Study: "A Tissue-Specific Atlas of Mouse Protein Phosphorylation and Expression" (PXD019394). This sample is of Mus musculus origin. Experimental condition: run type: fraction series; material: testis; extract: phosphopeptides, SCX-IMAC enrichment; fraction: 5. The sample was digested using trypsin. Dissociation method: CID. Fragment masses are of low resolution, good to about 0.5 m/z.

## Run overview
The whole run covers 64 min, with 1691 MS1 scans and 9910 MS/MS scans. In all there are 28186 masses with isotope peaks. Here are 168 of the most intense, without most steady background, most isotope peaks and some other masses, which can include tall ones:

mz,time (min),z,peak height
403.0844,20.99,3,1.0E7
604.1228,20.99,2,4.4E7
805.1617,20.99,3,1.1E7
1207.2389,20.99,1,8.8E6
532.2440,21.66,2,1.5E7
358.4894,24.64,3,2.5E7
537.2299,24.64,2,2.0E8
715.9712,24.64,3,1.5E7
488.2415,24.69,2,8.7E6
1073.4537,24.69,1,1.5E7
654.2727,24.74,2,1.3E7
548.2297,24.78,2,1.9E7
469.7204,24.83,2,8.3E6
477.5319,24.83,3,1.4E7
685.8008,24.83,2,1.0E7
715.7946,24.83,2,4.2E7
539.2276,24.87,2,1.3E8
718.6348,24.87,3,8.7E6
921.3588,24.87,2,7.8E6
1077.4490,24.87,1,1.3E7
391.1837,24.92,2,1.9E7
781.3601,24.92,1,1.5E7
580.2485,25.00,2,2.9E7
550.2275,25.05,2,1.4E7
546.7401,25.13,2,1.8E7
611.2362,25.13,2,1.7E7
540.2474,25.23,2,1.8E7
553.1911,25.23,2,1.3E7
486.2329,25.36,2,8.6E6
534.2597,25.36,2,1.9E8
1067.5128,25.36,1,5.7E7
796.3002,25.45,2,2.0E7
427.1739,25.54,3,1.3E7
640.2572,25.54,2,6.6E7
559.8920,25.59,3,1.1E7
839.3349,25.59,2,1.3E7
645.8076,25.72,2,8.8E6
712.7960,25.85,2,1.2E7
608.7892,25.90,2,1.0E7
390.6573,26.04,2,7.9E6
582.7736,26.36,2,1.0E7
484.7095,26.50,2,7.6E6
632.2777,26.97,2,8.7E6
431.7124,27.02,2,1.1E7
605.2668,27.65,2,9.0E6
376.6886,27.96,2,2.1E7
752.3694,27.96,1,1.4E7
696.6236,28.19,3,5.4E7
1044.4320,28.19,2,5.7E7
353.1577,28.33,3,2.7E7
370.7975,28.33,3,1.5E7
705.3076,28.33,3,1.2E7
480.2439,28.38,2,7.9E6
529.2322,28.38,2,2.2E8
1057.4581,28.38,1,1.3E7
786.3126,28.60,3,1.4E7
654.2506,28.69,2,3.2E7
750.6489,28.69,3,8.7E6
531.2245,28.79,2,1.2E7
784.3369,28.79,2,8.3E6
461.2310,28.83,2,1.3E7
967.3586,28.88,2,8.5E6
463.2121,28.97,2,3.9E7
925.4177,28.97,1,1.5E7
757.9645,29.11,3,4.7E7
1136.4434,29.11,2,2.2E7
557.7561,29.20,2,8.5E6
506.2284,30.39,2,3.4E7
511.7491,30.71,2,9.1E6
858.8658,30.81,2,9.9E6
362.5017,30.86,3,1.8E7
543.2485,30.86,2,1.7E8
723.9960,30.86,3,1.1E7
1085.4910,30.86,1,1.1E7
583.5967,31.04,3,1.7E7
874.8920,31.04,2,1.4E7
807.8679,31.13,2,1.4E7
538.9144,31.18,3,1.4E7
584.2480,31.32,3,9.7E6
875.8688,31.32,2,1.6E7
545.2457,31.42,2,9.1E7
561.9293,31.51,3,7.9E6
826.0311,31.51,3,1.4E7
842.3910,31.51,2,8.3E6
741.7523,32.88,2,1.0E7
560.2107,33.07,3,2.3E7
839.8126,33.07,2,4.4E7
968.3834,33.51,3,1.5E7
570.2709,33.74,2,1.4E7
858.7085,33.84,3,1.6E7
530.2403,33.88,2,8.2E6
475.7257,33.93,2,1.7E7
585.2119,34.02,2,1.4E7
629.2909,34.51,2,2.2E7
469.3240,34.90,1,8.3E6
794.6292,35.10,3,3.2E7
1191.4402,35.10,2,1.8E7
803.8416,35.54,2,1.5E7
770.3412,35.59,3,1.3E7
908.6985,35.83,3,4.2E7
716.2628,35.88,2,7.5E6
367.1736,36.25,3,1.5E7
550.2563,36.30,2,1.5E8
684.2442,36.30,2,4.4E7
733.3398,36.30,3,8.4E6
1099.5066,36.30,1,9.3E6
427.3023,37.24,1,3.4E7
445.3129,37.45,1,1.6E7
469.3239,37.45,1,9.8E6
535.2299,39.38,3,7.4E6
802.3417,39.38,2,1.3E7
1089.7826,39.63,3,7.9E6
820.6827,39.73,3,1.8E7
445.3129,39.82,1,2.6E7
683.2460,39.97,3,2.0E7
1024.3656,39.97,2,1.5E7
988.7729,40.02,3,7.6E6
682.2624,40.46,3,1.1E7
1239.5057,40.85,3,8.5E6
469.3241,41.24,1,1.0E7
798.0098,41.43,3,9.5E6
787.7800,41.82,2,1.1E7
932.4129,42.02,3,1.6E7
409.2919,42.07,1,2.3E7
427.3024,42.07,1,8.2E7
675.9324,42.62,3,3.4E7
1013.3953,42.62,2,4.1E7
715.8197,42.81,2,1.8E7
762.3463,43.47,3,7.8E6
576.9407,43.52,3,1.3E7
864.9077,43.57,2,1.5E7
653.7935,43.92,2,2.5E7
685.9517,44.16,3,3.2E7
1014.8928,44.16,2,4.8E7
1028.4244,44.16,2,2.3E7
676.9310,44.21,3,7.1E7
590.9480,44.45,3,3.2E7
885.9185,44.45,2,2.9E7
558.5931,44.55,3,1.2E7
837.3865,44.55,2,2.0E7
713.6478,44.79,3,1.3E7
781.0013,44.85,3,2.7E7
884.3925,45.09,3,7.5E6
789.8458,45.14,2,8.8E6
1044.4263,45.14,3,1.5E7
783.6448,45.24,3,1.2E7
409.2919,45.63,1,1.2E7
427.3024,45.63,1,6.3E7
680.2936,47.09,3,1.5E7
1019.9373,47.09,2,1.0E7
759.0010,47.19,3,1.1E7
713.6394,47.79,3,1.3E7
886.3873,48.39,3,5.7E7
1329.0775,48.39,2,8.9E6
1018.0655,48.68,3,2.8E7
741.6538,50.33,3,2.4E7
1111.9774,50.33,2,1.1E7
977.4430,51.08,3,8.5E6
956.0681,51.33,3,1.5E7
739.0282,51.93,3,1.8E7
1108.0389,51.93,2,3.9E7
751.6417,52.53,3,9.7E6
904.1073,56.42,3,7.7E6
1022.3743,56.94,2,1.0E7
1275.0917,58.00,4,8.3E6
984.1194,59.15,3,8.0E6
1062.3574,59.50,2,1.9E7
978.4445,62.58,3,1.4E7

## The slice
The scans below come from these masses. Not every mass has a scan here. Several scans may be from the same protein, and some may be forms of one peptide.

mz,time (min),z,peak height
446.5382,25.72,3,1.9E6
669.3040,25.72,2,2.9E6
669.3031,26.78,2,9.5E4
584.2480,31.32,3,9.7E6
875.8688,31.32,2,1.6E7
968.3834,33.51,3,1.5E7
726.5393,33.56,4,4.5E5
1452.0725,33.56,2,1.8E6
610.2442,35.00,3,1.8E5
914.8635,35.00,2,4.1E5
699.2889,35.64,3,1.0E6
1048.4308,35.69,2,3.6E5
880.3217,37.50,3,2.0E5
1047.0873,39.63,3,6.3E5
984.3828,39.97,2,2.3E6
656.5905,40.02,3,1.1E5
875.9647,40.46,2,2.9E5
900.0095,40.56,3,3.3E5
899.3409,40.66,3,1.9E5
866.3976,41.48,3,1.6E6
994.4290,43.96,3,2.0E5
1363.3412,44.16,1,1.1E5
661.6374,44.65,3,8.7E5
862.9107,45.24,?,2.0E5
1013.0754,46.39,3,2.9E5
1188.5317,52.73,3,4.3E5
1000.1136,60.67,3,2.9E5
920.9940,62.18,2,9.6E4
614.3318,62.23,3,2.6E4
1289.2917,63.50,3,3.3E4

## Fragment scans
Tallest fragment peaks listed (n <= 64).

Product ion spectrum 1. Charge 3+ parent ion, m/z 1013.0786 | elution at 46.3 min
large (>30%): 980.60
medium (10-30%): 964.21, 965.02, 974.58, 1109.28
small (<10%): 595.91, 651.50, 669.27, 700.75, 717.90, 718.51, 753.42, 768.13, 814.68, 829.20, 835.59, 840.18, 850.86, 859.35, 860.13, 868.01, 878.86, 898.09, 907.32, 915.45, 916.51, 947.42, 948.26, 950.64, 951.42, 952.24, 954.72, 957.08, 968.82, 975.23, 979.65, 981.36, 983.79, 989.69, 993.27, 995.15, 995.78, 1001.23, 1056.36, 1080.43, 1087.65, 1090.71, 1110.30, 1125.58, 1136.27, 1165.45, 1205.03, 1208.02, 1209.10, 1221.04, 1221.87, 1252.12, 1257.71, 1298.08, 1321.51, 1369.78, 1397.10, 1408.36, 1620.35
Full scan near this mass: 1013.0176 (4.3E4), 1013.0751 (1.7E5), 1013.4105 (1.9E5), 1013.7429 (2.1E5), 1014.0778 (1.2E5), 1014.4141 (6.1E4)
Peptide matches:
1. ANDAHQPSGPC[+57.0215]ALDDS[+79.9663]VIS[+79.9663]LC[+57.0215]GSSQYK - 80%
2. ANDAHQPS[+79.9663]GPC[+57.0215]ALDDSVIS[+79.9663]LC[+57.0215]GSSQYK - 5%
3. ANDAHQPSGPC[+57.0215]ALDDS[+79.9663]VISLC[+57.0215]GS[+79.9663]SQYK - 5%
The fragments leave the site open.
Protein: RNA-binding protein 44 (Rbm44, Q3V089)
Peak identities for the first candidate:
669.27: y6+
717.90: b14++
753.42: y13-H3PO4++
829.20: y7+
947.42: a10+
975.23: b10+
980.60: precursor-H3PO4+++
1080.43: y18++
1109.28: y9+
1110.30: y9+ isotope
1208.02: b23-H3PO4++
1321.51: y11+
1397.10: b26-H3PO4++

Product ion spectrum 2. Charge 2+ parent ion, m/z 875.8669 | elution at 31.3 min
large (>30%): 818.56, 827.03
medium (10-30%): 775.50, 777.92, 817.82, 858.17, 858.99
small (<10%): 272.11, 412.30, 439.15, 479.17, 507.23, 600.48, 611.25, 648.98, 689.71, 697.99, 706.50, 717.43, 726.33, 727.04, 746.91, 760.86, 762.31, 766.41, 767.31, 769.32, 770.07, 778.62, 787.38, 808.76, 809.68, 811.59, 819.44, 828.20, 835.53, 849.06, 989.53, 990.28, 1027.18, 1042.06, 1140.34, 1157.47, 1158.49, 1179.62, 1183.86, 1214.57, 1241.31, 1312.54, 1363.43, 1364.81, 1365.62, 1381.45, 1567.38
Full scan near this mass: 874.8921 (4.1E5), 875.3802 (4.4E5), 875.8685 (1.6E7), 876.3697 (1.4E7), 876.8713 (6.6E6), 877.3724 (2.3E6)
Peptide matches:
1. NSGPAS[+79.9663]PAHQLTAS[+79.9663]PR - 98%
Protein: Histone-lysine N-methyltransferase, H3 lysine-79 specific (Dot1l, H9LAN6)
Peak identities:
272.11: y2+
412.30: y4-H3PO4+
439.15: y3+
726.33: y14-H3PO4++
746.91: y13++
762.31: b8+
775.50: y14++
818.56: y15++
827.03: precursor-H3PO4++
835.53: y7-NH3+
1157.47: y10+
1158.49: y10+ isotope
1214.57: b13-H3PO4+
1381.45: b14-H3PO4+

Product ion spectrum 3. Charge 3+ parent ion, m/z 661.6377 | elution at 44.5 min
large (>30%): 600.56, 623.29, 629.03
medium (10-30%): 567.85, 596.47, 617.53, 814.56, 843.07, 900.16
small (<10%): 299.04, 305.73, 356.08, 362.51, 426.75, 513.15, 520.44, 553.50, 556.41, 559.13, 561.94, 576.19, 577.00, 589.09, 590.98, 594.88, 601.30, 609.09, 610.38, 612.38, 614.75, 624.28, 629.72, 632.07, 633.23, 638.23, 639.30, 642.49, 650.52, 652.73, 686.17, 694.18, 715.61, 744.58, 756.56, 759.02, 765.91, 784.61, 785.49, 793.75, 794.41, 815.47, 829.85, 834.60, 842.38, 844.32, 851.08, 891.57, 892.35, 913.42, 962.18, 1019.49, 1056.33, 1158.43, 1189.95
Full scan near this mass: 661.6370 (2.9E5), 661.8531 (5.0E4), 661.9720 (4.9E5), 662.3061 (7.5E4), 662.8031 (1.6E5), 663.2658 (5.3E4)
Peptide matches:
1. AINGPTS[+79.9663]AS[+79.9663]GDEIPKLPR - 60%
2. AINGPT[+79.9663]SAS[+79.9663]GDEIPKLPR - 30%
3. AINGPT[+79.9663]S[+79.9663]ASGDEIPKLPR - 10%
The fragments leave the site open.
Protein: RNA-binding protein FXR1 (Fxr1, Q61584)
Peak identities for the first candidate:
299.04: b3+
356.08: b4+
567.85: y16-H3PO4+++
596.47: y10++
600.56: y16+++
610.38: y5+
623.29: b7-H3PO4+
624.28: b7-H3PO4+ isotope
629.03: precursor-H3PO4+++
765.91: y13++
814.56: y14++
843.07: y15++
851.08: y16-H3PO4++
900.16: y16++

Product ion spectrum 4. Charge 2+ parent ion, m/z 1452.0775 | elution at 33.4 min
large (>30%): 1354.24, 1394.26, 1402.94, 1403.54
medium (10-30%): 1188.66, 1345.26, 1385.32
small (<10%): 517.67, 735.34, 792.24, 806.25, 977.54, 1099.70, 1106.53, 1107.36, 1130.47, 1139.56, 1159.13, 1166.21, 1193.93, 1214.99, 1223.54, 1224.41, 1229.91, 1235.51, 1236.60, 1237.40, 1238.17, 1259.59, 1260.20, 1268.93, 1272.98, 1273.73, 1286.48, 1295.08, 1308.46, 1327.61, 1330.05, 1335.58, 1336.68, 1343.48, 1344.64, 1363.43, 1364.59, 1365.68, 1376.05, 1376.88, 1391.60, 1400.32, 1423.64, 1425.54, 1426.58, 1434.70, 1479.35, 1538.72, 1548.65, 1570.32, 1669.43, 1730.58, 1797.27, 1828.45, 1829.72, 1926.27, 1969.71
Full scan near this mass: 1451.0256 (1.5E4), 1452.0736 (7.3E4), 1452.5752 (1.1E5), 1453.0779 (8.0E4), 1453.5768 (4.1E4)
Peptide matches:
1. SEAAAPHAAGGGLS[+79.9663]S[+79.9663]DEEEGTSSQAEAAR - 98%
Protein: DNA repair protein complementing XP-C cells homolog (Xpc, P51612)
Peak identities:
806.25: b9+
1106.53: y11+
1188.66: y24-H3PO4++
1235.51: y12+
1236.60: y12+ isotope
1237.40: y24++
1259.59: y26-H3PO4++
1272.98: y25++
1295.08: y27-H3PO4++
1308.46: y26++
1364.59: y13+
1365.68: y13+ isotope
1403.54: precursor-H3PO4++
1548.65: y15-H3PO4+

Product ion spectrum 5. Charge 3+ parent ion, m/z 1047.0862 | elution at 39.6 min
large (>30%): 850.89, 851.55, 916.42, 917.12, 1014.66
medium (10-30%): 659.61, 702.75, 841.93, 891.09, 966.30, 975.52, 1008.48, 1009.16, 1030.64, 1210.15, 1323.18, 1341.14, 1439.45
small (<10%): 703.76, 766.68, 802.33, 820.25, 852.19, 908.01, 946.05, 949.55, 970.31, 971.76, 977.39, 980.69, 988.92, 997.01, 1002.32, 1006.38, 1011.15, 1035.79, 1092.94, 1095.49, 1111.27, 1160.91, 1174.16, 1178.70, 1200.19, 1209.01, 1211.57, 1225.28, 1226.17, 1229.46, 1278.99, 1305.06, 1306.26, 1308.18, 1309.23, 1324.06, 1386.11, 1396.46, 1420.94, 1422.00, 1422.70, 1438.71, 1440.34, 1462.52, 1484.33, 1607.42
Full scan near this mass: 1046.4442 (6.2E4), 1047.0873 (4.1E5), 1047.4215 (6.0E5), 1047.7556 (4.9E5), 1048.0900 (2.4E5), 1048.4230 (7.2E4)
Peptide matches:
1. NTSS[+79.9663]DNS[+79.9663]DVEVMPAQSPREDEESSIQK - 30%
2. NTS[+79.9663]SDNS[+79.9663]DVEVMPAQSPREDEESSIQK - 30%
3. NTS[+79.9663]S[+79.9663]DNSDVEVMPAQSPREDEESSIQK - 15%
4. NT[+79.9663]SSDNS[+79.9663]DVEVMPAQSPREDEESSIQK - 10%
The fragments leave the site open.
Protein: Chromodomain-helicase-DNA-binding protein 8 (Chd8, Q09XV5)
Peak identities for the first candidate:
659.61: y11++
702.75: y12++
802.33: y14++ or y7-H2O+
841.93: y15-H2O++
850.89: y15++
891.09: y23+++
916.42: y16++
966.30: y17++
975.52: y25+++
1009.16: y26+++
1014.66: precursor-H3PO4+++
1030.64: y18++
1308.18: b11+
1309.23: b11+ isotope
1439.45: b12+
1440.34: b12+ isotope
1462.52: y25++
1607.42: b14+

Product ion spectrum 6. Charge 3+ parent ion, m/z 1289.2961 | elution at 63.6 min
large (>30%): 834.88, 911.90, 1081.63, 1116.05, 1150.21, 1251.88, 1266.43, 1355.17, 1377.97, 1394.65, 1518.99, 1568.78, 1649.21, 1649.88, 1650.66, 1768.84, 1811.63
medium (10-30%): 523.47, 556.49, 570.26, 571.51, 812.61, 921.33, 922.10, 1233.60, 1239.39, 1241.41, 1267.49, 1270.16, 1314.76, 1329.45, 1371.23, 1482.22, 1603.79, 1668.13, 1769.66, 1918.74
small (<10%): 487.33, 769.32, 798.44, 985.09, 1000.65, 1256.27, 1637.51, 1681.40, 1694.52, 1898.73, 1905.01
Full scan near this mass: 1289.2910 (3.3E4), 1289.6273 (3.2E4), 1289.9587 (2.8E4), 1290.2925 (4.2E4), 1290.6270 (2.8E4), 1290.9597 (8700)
Peptide matches:
1. [-17.0265]-QTRPVQSWLC[+57.0215]DPDAMEQGDTPLTMLQSQVPNIVK - 90%
Protein: Cullin-associated NEDD8-dissociated protein 1 (Cand1, Q6ZQ38)
Peak identities:
570.26: y5+
834.88: y15++
921.33: y17++
985.09: y18++
1150.21: b20++
1239.39: b10+
1371.23: b24++
1394.65: y25++
1637.51: b14+
1649.21: b29++
1768.84: b15+
1769.66: b15+ isotope

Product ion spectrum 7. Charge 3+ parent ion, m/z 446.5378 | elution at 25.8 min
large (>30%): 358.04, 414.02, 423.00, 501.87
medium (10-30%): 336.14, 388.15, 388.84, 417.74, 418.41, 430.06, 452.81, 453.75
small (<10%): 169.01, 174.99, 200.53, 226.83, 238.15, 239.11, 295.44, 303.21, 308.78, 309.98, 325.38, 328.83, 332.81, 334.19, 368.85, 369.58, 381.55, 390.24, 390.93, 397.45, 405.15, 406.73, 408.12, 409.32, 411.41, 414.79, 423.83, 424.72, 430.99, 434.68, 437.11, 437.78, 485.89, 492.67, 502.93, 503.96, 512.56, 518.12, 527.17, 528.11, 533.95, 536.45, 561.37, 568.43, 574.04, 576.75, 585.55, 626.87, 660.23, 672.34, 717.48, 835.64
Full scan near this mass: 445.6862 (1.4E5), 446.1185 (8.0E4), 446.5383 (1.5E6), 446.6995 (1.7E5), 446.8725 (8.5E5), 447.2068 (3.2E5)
Peptide matches:
1. APS[+79.9663]PAPAVS[+79.9663]PKR - 99%
Protein: Splicing factor, arginine/serine-rich 19 (Scaf1, Q5U4C3)
Peak identities:
169.01: b2+
238.15: b3-H3PO4+
336.14: b3+
358.04: y10-H3PO4+++
368.85: y7-H3PO4++
414.02: precursor-H3PO4+++
417.74: y7++
423.00: y11+++
452.81: y9-H3PO4++
501.87: y9++
536.45: y10-H3PO4++
568.43: y5-H3PO4+
585.55: y10++
672.34: b7+

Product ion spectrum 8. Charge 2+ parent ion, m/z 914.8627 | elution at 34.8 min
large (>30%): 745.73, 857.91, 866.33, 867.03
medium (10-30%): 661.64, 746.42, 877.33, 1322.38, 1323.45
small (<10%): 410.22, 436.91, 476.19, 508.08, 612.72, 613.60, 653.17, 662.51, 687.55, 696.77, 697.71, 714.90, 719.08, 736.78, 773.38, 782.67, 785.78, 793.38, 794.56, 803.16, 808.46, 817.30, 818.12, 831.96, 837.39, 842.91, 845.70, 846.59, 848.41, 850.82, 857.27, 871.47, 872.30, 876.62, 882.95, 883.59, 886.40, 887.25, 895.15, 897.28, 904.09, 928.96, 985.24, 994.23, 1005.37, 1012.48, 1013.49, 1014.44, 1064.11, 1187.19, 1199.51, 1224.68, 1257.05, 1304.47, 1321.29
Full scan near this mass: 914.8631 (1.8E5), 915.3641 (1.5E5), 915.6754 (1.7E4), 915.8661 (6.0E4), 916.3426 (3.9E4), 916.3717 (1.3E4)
Peptide matches:
1. S[+79.9663]GDPAPPDS[+79.9663]PSWEAKK - 85%
2. S[+79.9663]GDPAPPDSPS[+79.9663]WEAKK - 15%
The fragments leave the site open.
Protein: Splicing factor, arginine/serine-rich 19 (Scaf1, Q5U4C3)
Peak identities for the first candidate:
410.22: b5-H3PO4+
508.08: b5+
661.64: y11++ or y5+
745.73: y13++
817.30: b8+
818.12: b8+ isotope
866.33: precursor-H3PO4++
886.40: b9-H3PO4+
887.25: b9-H3PO4+ isotope
1224.68: y10+

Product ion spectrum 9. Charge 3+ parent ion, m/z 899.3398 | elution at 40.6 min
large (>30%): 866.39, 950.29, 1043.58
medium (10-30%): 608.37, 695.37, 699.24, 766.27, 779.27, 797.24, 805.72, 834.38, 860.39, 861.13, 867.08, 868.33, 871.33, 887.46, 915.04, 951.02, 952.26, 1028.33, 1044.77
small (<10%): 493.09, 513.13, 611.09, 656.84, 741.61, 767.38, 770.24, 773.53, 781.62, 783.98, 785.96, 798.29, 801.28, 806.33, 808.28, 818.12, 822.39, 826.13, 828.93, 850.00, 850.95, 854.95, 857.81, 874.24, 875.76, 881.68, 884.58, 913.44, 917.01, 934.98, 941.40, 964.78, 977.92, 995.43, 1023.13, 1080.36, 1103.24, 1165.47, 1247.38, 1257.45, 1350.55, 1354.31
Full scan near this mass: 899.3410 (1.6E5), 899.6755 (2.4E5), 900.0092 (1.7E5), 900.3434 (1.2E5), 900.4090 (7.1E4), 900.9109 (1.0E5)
Peptide matches:
1. SVS[+79.9663]KESVASMGADS[+79.9663]GDDFASDGSSSR - 60%
2. S[+79.9663]VSKESVASMGADS[+79.9663]GDDFASDGSSSR - 25%
3. SVSKES[+79.9663]VASMGADS[+79.9663]GDDFASDGSSSR - 10%
The fragments leave the site open.
Protein: Golgin subfamily A member 1 (Golga1, Q9CW79)
Peak identities for the first candidate:
493.09: y5+
513.13: b5-H3PO4+
611.09: b5+
695.37: y7+
699.24: b7-H3PO4+
741.61: y14++
766.27: y8+
767.38: y8+ isotope
779.27: b7-H2O+
785.96: b16-H3PO4++
797.24: b7+
798.29: b7+ isotope
805.72: y16++
822.39: y17-H3PO4++
866.39: precursor-H3PO4+++
871.33: y17++
913.44: y9+
915.04: y18++
917.01: b18-H3PO4++
941.40: y19-H2O++
950.29: y19++
951.02: y20-H3PO4++
1028.33: y10+
1043.58: y21++

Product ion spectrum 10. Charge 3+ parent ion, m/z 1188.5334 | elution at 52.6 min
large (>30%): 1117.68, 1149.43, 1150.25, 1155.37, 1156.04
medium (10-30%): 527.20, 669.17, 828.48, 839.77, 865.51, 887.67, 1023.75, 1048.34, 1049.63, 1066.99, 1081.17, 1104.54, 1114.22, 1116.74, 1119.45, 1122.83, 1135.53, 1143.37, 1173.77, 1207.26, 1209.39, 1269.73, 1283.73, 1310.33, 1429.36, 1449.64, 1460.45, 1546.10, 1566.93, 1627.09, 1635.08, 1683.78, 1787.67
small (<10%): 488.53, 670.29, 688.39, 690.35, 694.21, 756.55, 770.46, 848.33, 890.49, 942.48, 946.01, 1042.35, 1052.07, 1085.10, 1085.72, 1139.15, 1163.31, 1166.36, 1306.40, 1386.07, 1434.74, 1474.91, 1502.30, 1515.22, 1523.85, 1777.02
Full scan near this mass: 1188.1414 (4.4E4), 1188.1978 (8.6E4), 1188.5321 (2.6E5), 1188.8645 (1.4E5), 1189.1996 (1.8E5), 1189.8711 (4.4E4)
Peptide matches:
1. LMKDEAC[+57.0215]SLSGANS[+79.9663]ELDNQS[+79.9663]LPDVDVSPGLLK picked at isotope +1 - 55%
2. LMKDEAC[+57.0215]SLSGANS[+79.9663]ELDNQSLPDVDVS[+79.9663]PGLLK picked at isotope +1 - 10%
3. LMKDEAC[+57.0215]SLS[+79.9663]GANSELDNQS[+79.9663]LPDVDVSPGLLK picked at isotope +1 - 10%
4. LMKDEAC[+57.0215]SLSGANSELDNQS[+79.9663]LPDVDVS[+79.9663]PGLLK picked at isotope +1 - 5%
5. something else - 20%
The fragments leave the site open.
Protein: RNA-binding protein 44 (Rbm44, Q3V089)
Peak identities for the first candidate:
488.53: b4+
527.20: y5+
688.39: b6+
828.48: y8+
848.33: b7+
942.48: b17-H2O++
1023.75: b19-H3PO4++
1042.35: y10+
1048.34: b9+
1135.53: b10+
1155.37: precursor-H3PO4+++
1163.31: b21-H3PO4++
1269.73: b23-H3PO4++
1429.36: y26-H2O++
1474.91: b26++
1777.02: y16+

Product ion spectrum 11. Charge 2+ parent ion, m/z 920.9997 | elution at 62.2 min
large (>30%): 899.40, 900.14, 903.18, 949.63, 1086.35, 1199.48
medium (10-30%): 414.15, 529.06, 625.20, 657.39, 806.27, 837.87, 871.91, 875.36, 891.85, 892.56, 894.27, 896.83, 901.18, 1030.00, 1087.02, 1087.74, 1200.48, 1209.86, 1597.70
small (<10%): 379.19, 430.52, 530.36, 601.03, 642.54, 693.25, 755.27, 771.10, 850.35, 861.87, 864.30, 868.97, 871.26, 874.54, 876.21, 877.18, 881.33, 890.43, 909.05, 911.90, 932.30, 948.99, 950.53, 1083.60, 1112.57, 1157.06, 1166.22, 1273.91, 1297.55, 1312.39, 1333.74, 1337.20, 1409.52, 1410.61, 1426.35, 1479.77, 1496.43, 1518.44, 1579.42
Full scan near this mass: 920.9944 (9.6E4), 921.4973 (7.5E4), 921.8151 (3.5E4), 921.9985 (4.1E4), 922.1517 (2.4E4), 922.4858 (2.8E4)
Peptide matches:
1. [+43.0058]-GEALDLLHGSLFLSTPK - 85%
2. something else - 15%
Protein: L-lactate dehydrogenase C chain (Ldhc, P00342)
Peak identities:
414.15: b4+
529.06: b5+
642.54: b6+
755.27: b7+
771.10: y14++
871.26: y16++
874.54: b8-H2O+ or y8-H2O+
892.56: y8+ or b8+
911.90: precursor-H2O++
949.63: y9+
950.53: y9+ isotope
1086.35: y10+
1199.48: y11+
1200.48: y11+ isotope
1479.77: b14-NH3+
1597.70: b15+

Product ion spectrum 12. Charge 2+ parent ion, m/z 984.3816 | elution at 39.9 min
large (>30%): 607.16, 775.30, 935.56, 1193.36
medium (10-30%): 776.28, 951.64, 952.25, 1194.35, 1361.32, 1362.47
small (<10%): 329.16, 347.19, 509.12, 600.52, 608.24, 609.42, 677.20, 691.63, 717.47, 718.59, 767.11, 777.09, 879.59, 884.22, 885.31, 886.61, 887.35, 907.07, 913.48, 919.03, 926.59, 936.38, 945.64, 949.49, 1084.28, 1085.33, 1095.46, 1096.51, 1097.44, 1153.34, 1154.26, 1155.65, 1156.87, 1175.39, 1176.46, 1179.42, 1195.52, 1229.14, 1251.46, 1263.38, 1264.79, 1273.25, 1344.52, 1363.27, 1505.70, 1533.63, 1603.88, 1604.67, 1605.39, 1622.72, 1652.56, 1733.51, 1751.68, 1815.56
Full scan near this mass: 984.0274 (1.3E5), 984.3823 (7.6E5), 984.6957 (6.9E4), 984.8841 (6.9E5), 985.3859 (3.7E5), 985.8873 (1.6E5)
Peptide matches:
1. [-17.0265]-QRS[+79.9663]GDPAPPDS[+79.9663]PSWEAK - 99%
Protein: Splicing factor, arginine/serine-rich 19 (Scaf1, Q5U4C3)
Peak identities:
347.19: y3+
509.12: b5-H3PO4+
607.16: b5+
608.24: b5+ isotope
677.20: b7-H3PO4+
717.47: y6+
718.59: y6+ isotope
775.30: b7+
776.28: b7+ isotope
884.22: y7+
885.31: y7+ isotope
935.56: precursor-H3PO4++
952.25: b9-NH3+
1084.28: b10+
1085.33: b10+ isotope
1095.46: y10-H3PO4+
1153.34: b11-H3PO4+
1154.26: b11-H3PO4+ isotope
1175.39: y10-H2O+
1193.36: y10+
1194.35: y10+ isotope
1263.38: y12-H3PO4+
1344.52: y12-NH3+
1361.32: y12+
1362.47: y12+ isotope
1604.67: b14-NH3+
1652.56: b15-H3PO4+
1733.51: b15-NH3+

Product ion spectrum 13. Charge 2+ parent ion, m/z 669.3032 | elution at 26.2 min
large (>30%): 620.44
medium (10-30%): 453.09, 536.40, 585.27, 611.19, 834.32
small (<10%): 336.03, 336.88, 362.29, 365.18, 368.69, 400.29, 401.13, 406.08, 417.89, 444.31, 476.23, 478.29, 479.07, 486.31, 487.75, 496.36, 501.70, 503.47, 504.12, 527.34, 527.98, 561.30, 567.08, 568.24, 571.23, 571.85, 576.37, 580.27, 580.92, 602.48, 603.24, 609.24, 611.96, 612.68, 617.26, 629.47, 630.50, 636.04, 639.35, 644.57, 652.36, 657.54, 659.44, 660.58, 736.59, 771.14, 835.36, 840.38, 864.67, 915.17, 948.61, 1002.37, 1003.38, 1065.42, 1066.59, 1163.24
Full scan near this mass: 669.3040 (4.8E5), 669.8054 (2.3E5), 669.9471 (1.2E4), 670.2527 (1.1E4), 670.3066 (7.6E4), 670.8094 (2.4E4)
Peptide matches:
1. APS[+79.9663]PAPAVS[+79.9663]PKR - 99%
Protein: Splicing factor, arginine/serine-rich 19 (Scaf1, Q5U4C3)
Peak identities:
400.29: y3+
406.08: b5-H3PO4+
453.09: y8++ or y9-H3PO4++
501.70: y9++
504.12: b5+
536.40: y10-H3PO4++
567.08: y4+
585.27: y10++
620.44: precursor-H3PO4++
639.35: y6-H3PO4+
771.14: b8+
834.32: y7+
835.36: y7+ isotope
840.38: b9-H3PO4+
1002.37: y9+
1003.38: y9+ isotope
1065.42: b11-H3PO4+

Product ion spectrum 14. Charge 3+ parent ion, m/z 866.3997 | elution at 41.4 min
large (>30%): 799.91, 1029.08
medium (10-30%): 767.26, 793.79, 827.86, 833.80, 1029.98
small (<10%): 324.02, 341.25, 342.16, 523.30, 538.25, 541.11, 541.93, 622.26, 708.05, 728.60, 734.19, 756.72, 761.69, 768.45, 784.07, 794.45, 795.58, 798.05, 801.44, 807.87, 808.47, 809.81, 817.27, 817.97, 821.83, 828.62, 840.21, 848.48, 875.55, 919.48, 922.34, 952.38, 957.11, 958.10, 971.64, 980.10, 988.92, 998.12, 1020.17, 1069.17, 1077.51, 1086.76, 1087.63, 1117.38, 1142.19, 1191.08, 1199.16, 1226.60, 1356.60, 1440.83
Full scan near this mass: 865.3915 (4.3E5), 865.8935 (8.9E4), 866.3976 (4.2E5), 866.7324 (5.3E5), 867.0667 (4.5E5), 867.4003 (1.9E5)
Peptide matches:
1. LSPQDPPLAS[+79.9663]PATS[+79.9663]PLTSEKGSEK - 70%
2. LSPQDPPLAS[+79.9663]PAT[+79.9663]SPLTSEKGSEK - 5%
3. something else - 25%
The fragments leave the site open.
Protein: Histone-lysine N-methyltransferase, H3 lysine-79 specific (Dot1l, H9LAN6), if the peptide is right
Peak identities for the first candidate:
523.30: b5-H2O+
538.25: y10++
541.11: b5+
541.93: b5+ isotope
756.72: y14++
767.26: y22-H3PO4+++ or y21+++
793.79: y22-H2O+++
799.91: y22+++
801.44: b15-H2O++
817.97: b16-H3PO4++
833.80: precursor-H3PO4+++
840.21: y15++
848.48: b8+
875.55: y16++
980.10: y19-H3PO4++
1020.17: y19-H2O++
1029.08: y19++
1199.16: y22++

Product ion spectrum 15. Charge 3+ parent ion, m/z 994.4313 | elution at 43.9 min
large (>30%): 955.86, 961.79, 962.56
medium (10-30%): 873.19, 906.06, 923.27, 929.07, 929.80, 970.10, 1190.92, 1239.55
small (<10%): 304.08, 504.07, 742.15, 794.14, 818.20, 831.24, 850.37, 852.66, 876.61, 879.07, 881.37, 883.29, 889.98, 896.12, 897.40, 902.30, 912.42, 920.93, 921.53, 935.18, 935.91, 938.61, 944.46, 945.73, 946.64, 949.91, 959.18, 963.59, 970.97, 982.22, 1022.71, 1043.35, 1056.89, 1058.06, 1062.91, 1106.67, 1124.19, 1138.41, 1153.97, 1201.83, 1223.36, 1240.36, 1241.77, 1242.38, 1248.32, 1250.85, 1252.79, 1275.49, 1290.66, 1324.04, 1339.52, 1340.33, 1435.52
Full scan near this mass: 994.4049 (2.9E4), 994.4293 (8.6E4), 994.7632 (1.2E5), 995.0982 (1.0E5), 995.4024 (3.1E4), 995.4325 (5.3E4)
Peptide matches:
1. APS[+79.9663]PAPAVS[+79.9663]PKREVLYDS[+79.9663]EGLSADER - 75%
2. APS[+79.9663]PAPAVS[+79.9663]PKREVLYDSEGLS[+79.9663]ADER - 15%
The fragments leave the site open.
Protein: Splicing factor, arginine/serine-rich 19 (Scaf1, Q5U4C3)
Peak identities for the first candidate:
304.08: y2+
504.07: b5+
850.37: y23-H3PO4+++ or y22+++
906.06: y24-H3PO4+++
912.42: b16++
920.93: b17-H3PO4++
961.79: precursor-H3PO4+++
970.10: b17++
1022.71: y17++
1043.35: y9+
1056.89: y18-H3PO4++
1153.97: b21-H3PO4++
1190.92: y20++ or y21-H3PO4++
1239.55: y21++
1290.66: b24-H3PO4++
1339.52: b24++

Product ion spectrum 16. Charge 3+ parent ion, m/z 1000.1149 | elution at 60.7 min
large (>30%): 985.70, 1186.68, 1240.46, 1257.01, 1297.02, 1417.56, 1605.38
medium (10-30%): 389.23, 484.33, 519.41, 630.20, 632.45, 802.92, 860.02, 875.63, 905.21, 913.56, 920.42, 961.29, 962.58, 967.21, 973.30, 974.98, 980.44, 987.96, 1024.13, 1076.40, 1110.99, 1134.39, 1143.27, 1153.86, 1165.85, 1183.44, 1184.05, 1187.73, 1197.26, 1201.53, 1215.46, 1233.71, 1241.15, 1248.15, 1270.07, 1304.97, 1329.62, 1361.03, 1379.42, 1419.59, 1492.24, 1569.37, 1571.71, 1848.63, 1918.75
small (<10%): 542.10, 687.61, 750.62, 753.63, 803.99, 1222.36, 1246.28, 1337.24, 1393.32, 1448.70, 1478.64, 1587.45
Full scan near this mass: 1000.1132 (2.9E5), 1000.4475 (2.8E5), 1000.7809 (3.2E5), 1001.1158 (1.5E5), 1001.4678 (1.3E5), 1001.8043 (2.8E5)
Peptide matches:
1. TASPDGYDC[+57.0215]YFDNVGGEFSNAVILQMK - 90%
Protein: Prostaglandin reductase 1 (Ptgr1, Q91YR9)
Peak identities:
484.33: b9++
519.41: y4+
632.45: y5+
753.63: b13++
967.21: b9+
1134.39: b21++
1153.86: y20++
1184.05: b22++
1240.46: b23++
1297.02: b24++
1361.03: b25++ or y24-H2O++
1417.56: b26-H2O++
1587.45: b14-H2O+
1605.38: b14+
1848.63: b17+

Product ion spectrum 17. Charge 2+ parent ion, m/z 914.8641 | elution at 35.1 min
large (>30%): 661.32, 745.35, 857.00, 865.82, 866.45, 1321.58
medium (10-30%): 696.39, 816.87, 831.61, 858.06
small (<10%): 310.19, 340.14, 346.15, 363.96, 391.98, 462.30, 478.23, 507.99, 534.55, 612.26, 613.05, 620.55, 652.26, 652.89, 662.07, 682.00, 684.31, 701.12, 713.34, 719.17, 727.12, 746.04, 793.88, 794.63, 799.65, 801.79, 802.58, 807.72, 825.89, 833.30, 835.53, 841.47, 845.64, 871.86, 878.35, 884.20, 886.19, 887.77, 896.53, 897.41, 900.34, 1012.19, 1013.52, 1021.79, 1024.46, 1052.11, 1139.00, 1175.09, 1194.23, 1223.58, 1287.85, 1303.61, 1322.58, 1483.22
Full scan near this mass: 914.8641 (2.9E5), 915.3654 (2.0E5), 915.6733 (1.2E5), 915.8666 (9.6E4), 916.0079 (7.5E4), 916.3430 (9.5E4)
The same precursor as scan 8 and at about the same time. Shared peaks include scan 8's b5+, b8+ and y13++.
Peptide matches:
1. S[+79.9663]GDPAPPDS[+79.9663]PSWEAKK - 95%
Protein: Splicing factor, arginine/serine-rich 19 (Scaf1, Q5U4C3)
Peak identities:
340.14: b3+
346.15: y3+
507.99: b5+
612.26: y11-H3PO4++
661.32: y5+
684.31: b7-H2O+
696.39: y13-H3PO4++
719.17: b8-H3PO4+
745.35: y13++
816.87: b8+
831.61: y15++
845.64: y7+
865.82: precursor-H3PO4++
886.19: b9-H3PO4+
1223.58: y11-H3PO4+
1303.61: y11-H2O+
1321.58: y11+
1322.58: y11+ isotope

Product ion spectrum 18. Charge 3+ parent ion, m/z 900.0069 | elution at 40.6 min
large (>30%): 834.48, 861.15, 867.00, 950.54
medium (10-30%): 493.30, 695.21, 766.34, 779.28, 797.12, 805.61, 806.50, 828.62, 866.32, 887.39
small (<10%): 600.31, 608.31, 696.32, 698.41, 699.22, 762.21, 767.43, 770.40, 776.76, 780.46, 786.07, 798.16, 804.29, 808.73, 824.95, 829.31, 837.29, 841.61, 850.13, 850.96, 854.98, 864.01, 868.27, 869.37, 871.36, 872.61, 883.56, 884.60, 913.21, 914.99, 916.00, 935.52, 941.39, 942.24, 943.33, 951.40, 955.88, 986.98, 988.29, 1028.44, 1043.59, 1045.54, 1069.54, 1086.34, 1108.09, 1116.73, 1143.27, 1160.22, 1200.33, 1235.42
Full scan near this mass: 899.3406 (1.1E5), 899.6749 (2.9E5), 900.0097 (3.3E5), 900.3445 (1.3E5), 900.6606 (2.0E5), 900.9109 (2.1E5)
Peptide matches:
1. SVS[+79.9663]KESVASMGADS[+79.9663]GDDFASDGSSSR picked at isotope +2 - 60%
2. S[+79.9663]VSKESVASMGADS[+79.9663]GDDFASDGSSSR picked at isotope +2 - 25%
3. SVSKES[+79.9663]VASMGADS[+79.9663]GDDFASDGSSSR picked at isotope +2 - 10%
The fragments leave the site open.
Protein: Golgin subfamily A member 1 (Golga1, Q9CW79)
Peak identities for the first candidate:
493.30: y5+
600.31: b6-H3PO4+
695.21: y7+
696.32: y7+ isotope
699.22: b7-H3PO4+
766.34: y8+
767.43: y8+ isotope
770.40: b8-H3PO4+
779.28: b7-H2O+
805.61: y16++
834.48: b16++
867.00: precursor-H3PO4+++
868.27: b8+
869.37: b8+ isotope
871.36: y17++
913.21: y9+
914.99: y18++
941.39: y19-H2O++
950.54: y19++
1028.44: y10+
1086.34: b10+
1108.09: y22++
1200.33: y12+

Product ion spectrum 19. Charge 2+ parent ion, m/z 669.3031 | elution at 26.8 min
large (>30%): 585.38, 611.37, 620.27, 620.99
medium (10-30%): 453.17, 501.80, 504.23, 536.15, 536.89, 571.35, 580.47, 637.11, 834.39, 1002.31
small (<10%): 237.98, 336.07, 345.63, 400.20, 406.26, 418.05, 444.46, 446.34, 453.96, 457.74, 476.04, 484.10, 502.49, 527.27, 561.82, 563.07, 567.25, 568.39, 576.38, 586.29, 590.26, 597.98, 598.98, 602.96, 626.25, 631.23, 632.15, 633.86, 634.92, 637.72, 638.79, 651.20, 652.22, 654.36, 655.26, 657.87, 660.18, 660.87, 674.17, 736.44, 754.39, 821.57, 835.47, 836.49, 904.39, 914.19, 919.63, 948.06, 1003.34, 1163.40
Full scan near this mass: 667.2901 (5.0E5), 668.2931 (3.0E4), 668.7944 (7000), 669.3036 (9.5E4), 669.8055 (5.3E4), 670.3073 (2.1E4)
The same neutral mass as scan 7, in a different charge state. The peaks in common include scan 7's b3+, y9++ and y10++.
Peptide matches:
1. APS[+79.9663]PAPAVS[+79.9663]PKR - 99%
Protein: Splicing factor, arginine/serine-rich 19 (Scaf1, Q5U4C3)
Peak identities:
237.98: b3-H3PO4+
336.07: b3+
400.20: y3+
406.26: b5-H3PO4+
453.17: y8++ or y9-H3PO4++
501.80: y9++
504.23: b5+
536.15: y10-H3PO4++
567.25: y4+
576.38: y10-H2O++
585.38: y10++
620.27: precursor-H3PO4++
654.36: b7-H2O+
736.44: y7-H3PO4+
834.39: y7+
835.47: y7+ isotope
904.39: y9-H3PO4+
1002.31: y9+
1003.34: y9+ isotope
1163.40: b11+

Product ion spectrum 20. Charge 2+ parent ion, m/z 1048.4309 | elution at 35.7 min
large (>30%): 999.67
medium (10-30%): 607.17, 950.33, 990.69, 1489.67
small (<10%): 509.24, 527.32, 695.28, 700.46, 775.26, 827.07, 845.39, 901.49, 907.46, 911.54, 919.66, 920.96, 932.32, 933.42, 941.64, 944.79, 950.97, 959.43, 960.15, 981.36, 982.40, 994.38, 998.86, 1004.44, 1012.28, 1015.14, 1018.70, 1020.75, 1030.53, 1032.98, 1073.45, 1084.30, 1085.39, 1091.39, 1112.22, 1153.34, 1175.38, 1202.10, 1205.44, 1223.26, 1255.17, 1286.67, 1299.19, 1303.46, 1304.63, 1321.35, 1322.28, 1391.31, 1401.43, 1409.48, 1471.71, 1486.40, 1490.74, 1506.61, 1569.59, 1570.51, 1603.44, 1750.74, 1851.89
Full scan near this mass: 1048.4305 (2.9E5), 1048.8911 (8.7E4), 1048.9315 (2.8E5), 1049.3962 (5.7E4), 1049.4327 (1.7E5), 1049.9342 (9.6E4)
Peptide matches:
1. [-17.0265]-QRS[+79.9663]GDPAPPDS[+79.9663]PSWEAKK - 45%
2. [-17.0265]-QRSGDPAPPDS[+79.9663]PS[+79.9663]WEAKK - 30%
3. [-17.0265]-QRS[+79.9663]GDPAPPDSPS[+79.9663]WEAKK - 15%
The fragments leave the site open.
Protein: Splicing factor, arginine/serine-rich 19 (Scaf1, Q5U4C3)
Peak identities for the first candidate:
509.24: b5-H3PO4+
607.17: b5+
775.26: b7+
845.39: y7+
994.38: y8-H2O+
999.67: precursor-H3PO4++
1012.28: y8+
1084.30: b10+
1085.39: b10+ isotope
1153.34: b11-H3PO4+
1303.46: y11-H2O+
1304.63: y11-H2O+ isotope
1471.71: y13-H2O+
1489.67: y13+
1490.74: y13+ isotope
1506.61: y14-H3PO4+

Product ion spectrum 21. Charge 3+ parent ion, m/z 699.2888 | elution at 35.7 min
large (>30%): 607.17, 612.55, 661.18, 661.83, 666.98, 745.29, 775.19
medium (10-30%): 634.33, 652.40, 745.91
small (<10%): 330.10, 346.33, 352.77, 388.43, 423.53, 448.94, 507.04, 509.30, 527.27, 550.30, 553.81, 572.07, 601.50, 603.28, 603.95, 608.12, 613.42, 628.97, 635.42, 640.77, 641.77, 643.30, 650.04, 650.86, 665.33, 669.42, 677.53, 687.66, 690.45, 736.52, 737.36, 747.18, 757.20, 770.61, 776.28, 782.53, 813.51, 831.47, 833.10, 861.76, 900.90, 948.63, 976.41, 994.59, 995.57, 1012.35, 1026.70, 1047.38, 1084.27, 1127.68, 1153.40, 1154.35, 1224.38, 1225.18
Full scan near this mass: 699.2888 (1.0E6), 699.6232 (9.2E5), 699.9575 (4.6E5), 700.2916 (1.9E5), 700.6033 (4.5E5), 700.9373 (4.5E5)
Compared with scan 12, the neutral mass is about 128.10 Da heavier. The peaks in common include scan 12's b5+, b7+ and b10+. Shifted by that mass: that scan's y7+ to 1012.35 (y8+ here).
Peptide matches:
1. [-17.0265]-QRS[+79.9663]GDPAPPDS[+79.9663]PSWEAKK - 75%
2. [-17.0265]-QRS[+79.9663]GDPAPPDSPS[+79.9663]WEAKK - 25%
The fragments leave the site open.
Protein: Splicing factor, arginine/serine-rich 19 (Scaf1, Q5U4C3)
Peak identities for the first candidate:
346.33: y3+
509.30: b5-H3PO4+
607.17: b5+
608.12: b5+ isotope
612.55: y10++ or y11-H3PO4++
643.30: y5-H2O+
652.40: y11-H2O++
661.18: y5+ or y11++
666.98: precursor-H3PO4+++
745.29: y13++
747.18: a7+
757.20: b7-H2O+
775.19: b7+
776.28: b7+ isotope
831.47: y15++
1012.35: y8+
1084.27: b10+
1153.40: b11-H3PO4+
1154.35: b11-H3PO4+ isotope
1224.38: y10+
1225.18: y10+ isotope

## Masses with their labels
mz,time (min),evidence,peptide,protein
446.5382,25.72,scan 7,APS[+79.9663]PAPAVS[+79.9663]PKR,Scaf1
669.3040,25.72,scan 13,APS[+79.9663]PAPAVS[+79.9663]PKR,Scaf1
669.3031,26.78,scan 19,APS[+79.9663]PAPAVS[+79.9663]PKR,Scaf1
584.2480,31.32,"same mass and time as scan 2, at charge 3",NSGPAS[+79.9663]PAHQLTAS[+79.9663]PR,Dot1l
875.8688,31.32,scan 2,NSGPAS[+79.9663]PAHQLTAS[+79.9663]PR,Dot1l
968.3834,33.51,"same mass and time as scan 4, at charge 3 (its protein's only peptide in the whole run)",SEAAAPHAAGGGLS[+79.9663]S[+79.9663]DEEEGTSSQAEAAR,Xpc (rests on one peptide)
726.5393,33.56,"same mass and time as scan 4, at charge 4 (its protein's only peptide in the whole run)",SEAAAPHAAGGGLS[+79.9663]S[+79.9663]DEEEGTSSQAEAAR,Xpc (rests on one peptide)
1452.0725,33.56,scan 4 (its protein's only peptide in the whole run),SEAAAPHAAGGGLS[+79.9663]S[+79.9663]DEEEGTSSQAEAAR,Xpc (rests on one peptide)
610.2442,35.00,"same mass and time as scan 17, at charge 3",S[+79.9663]GDPAPPDS[+79.9663]PSWEAKK,Scaf1
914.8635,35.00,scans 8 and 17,S[+79.9663]GDPAPPDS[+79.9663]PSWEAKK,Scaf1
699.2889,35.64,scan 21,[-17.0265]-QRS[+79.9663]GDPAPPDS[+79.9663]PSWEAKK (site uncertain),Scaf1
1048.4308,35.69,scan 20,[-17.0265]-QRS[+79.9663]GDPAPPDS[+79.9663]PSWEAKK (site uncertain),Scaf1
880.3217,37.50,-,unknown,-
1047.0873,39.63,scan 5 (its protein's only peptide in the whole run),NTSS[+79.9663]DNS[+79.9663]DVEVMPAQSPREDEESSIQK (site uncertain),Chd8 (rests on one peptide)
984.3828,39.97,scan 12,[-17.0265]-QRS[+79.9663]GDPAPPDS[+79.9663]PSWEAK,Scaf1
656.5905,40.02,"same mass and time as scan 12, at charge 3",[-17.0265]-QRS[+79.9663]GDPAPPDS[+79.9663]PSWEAK,Scaf1
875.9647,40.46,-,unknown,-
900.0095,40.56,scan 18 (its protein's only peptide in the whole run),SVS[+79.9663]KESVASMGADS[+79.9663]GDDFASDGSSSR picked at isotope +2 (site uncertain),Golga1 (rests on one peptide)
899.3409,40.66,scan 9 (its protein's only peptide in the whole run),SVS[+79.9663]KESVASMGADS[+79.9663]GDDFASDGSSSR (site uncertain),Golga1 (rests on one peptide)
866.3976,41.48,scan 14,LSPQDPPLAS[+79.9663]PATS[+79.9663]PLTSEKGSEK (uncertain),"Dot1l, if the peptide is right"
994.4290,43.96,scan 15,APS[+79.9663]PAPAVS[+79.9663]PKREVLYDS[+79.9663]EGLSADER (site uncertain),Scaf1
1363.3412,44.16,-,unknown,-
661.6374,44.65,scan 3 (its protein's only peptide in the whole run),AINGPTS[+79.9663]AS[+79.9663]GDEIPKLPR (site uncertain),Fxr1 (rests on one peptide)
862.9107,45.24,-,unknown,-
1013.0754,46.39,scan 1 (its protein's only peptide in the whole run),ANDAHQPSGPC[+57.0215]ALDDS[+79.9663]VIS[+79.9663]LC[+57.0215]GSSQYK (site uncertain),Rbm44 (rests on one peptide)
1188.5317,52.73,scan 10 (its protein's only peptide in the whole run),LMKDEAC[+57.0215]SLSGANS[+79.9663]ELDNQS[+79.9663]LPDVDVSPGLLK picked at isotope +1 (site uncertain),Rbm44 (rests on one peptide)
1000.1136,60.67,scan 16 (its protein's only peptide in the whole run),TASPDGYDC[+57.0215]YFDNVGGEFSNAVILQMK,Ptgr1 (rests on one peptide)
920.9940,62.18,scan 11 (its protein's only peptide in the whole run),[+43.0058]-GEALDLLHGSLFLSTPK,Ldhc (rests on one peptide)
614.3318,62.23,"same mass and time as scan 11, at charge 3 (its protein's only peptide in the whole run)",[+43.0058]-GEALDLLHGSLFLSTPK,Ldhc (rests on one peptide)
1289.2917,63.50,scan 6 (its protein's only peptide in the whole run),[-17.0265]-QTRPVQSWLC[+57.0215]DPDAMEQGDTPLTMLQSQVPNIVK,Cand1 (rests on one peptide)

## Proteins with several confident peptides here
- Scans 1 and 10: 2 peptides of RNA-binding protein 44 (Rbm44, Q3V089). These scans cover residues 350-376 and 662-693 of its 1013 residues.
- Scans 7, 8, 12, 13, 15, 17, 19, 20 and 21: 5 peptides of Splicing factor, arginine/serine-rich 19 (Scaf1, Q5U4C3). These scans cover residues 508-525 and 674-699 of its 1256 residues.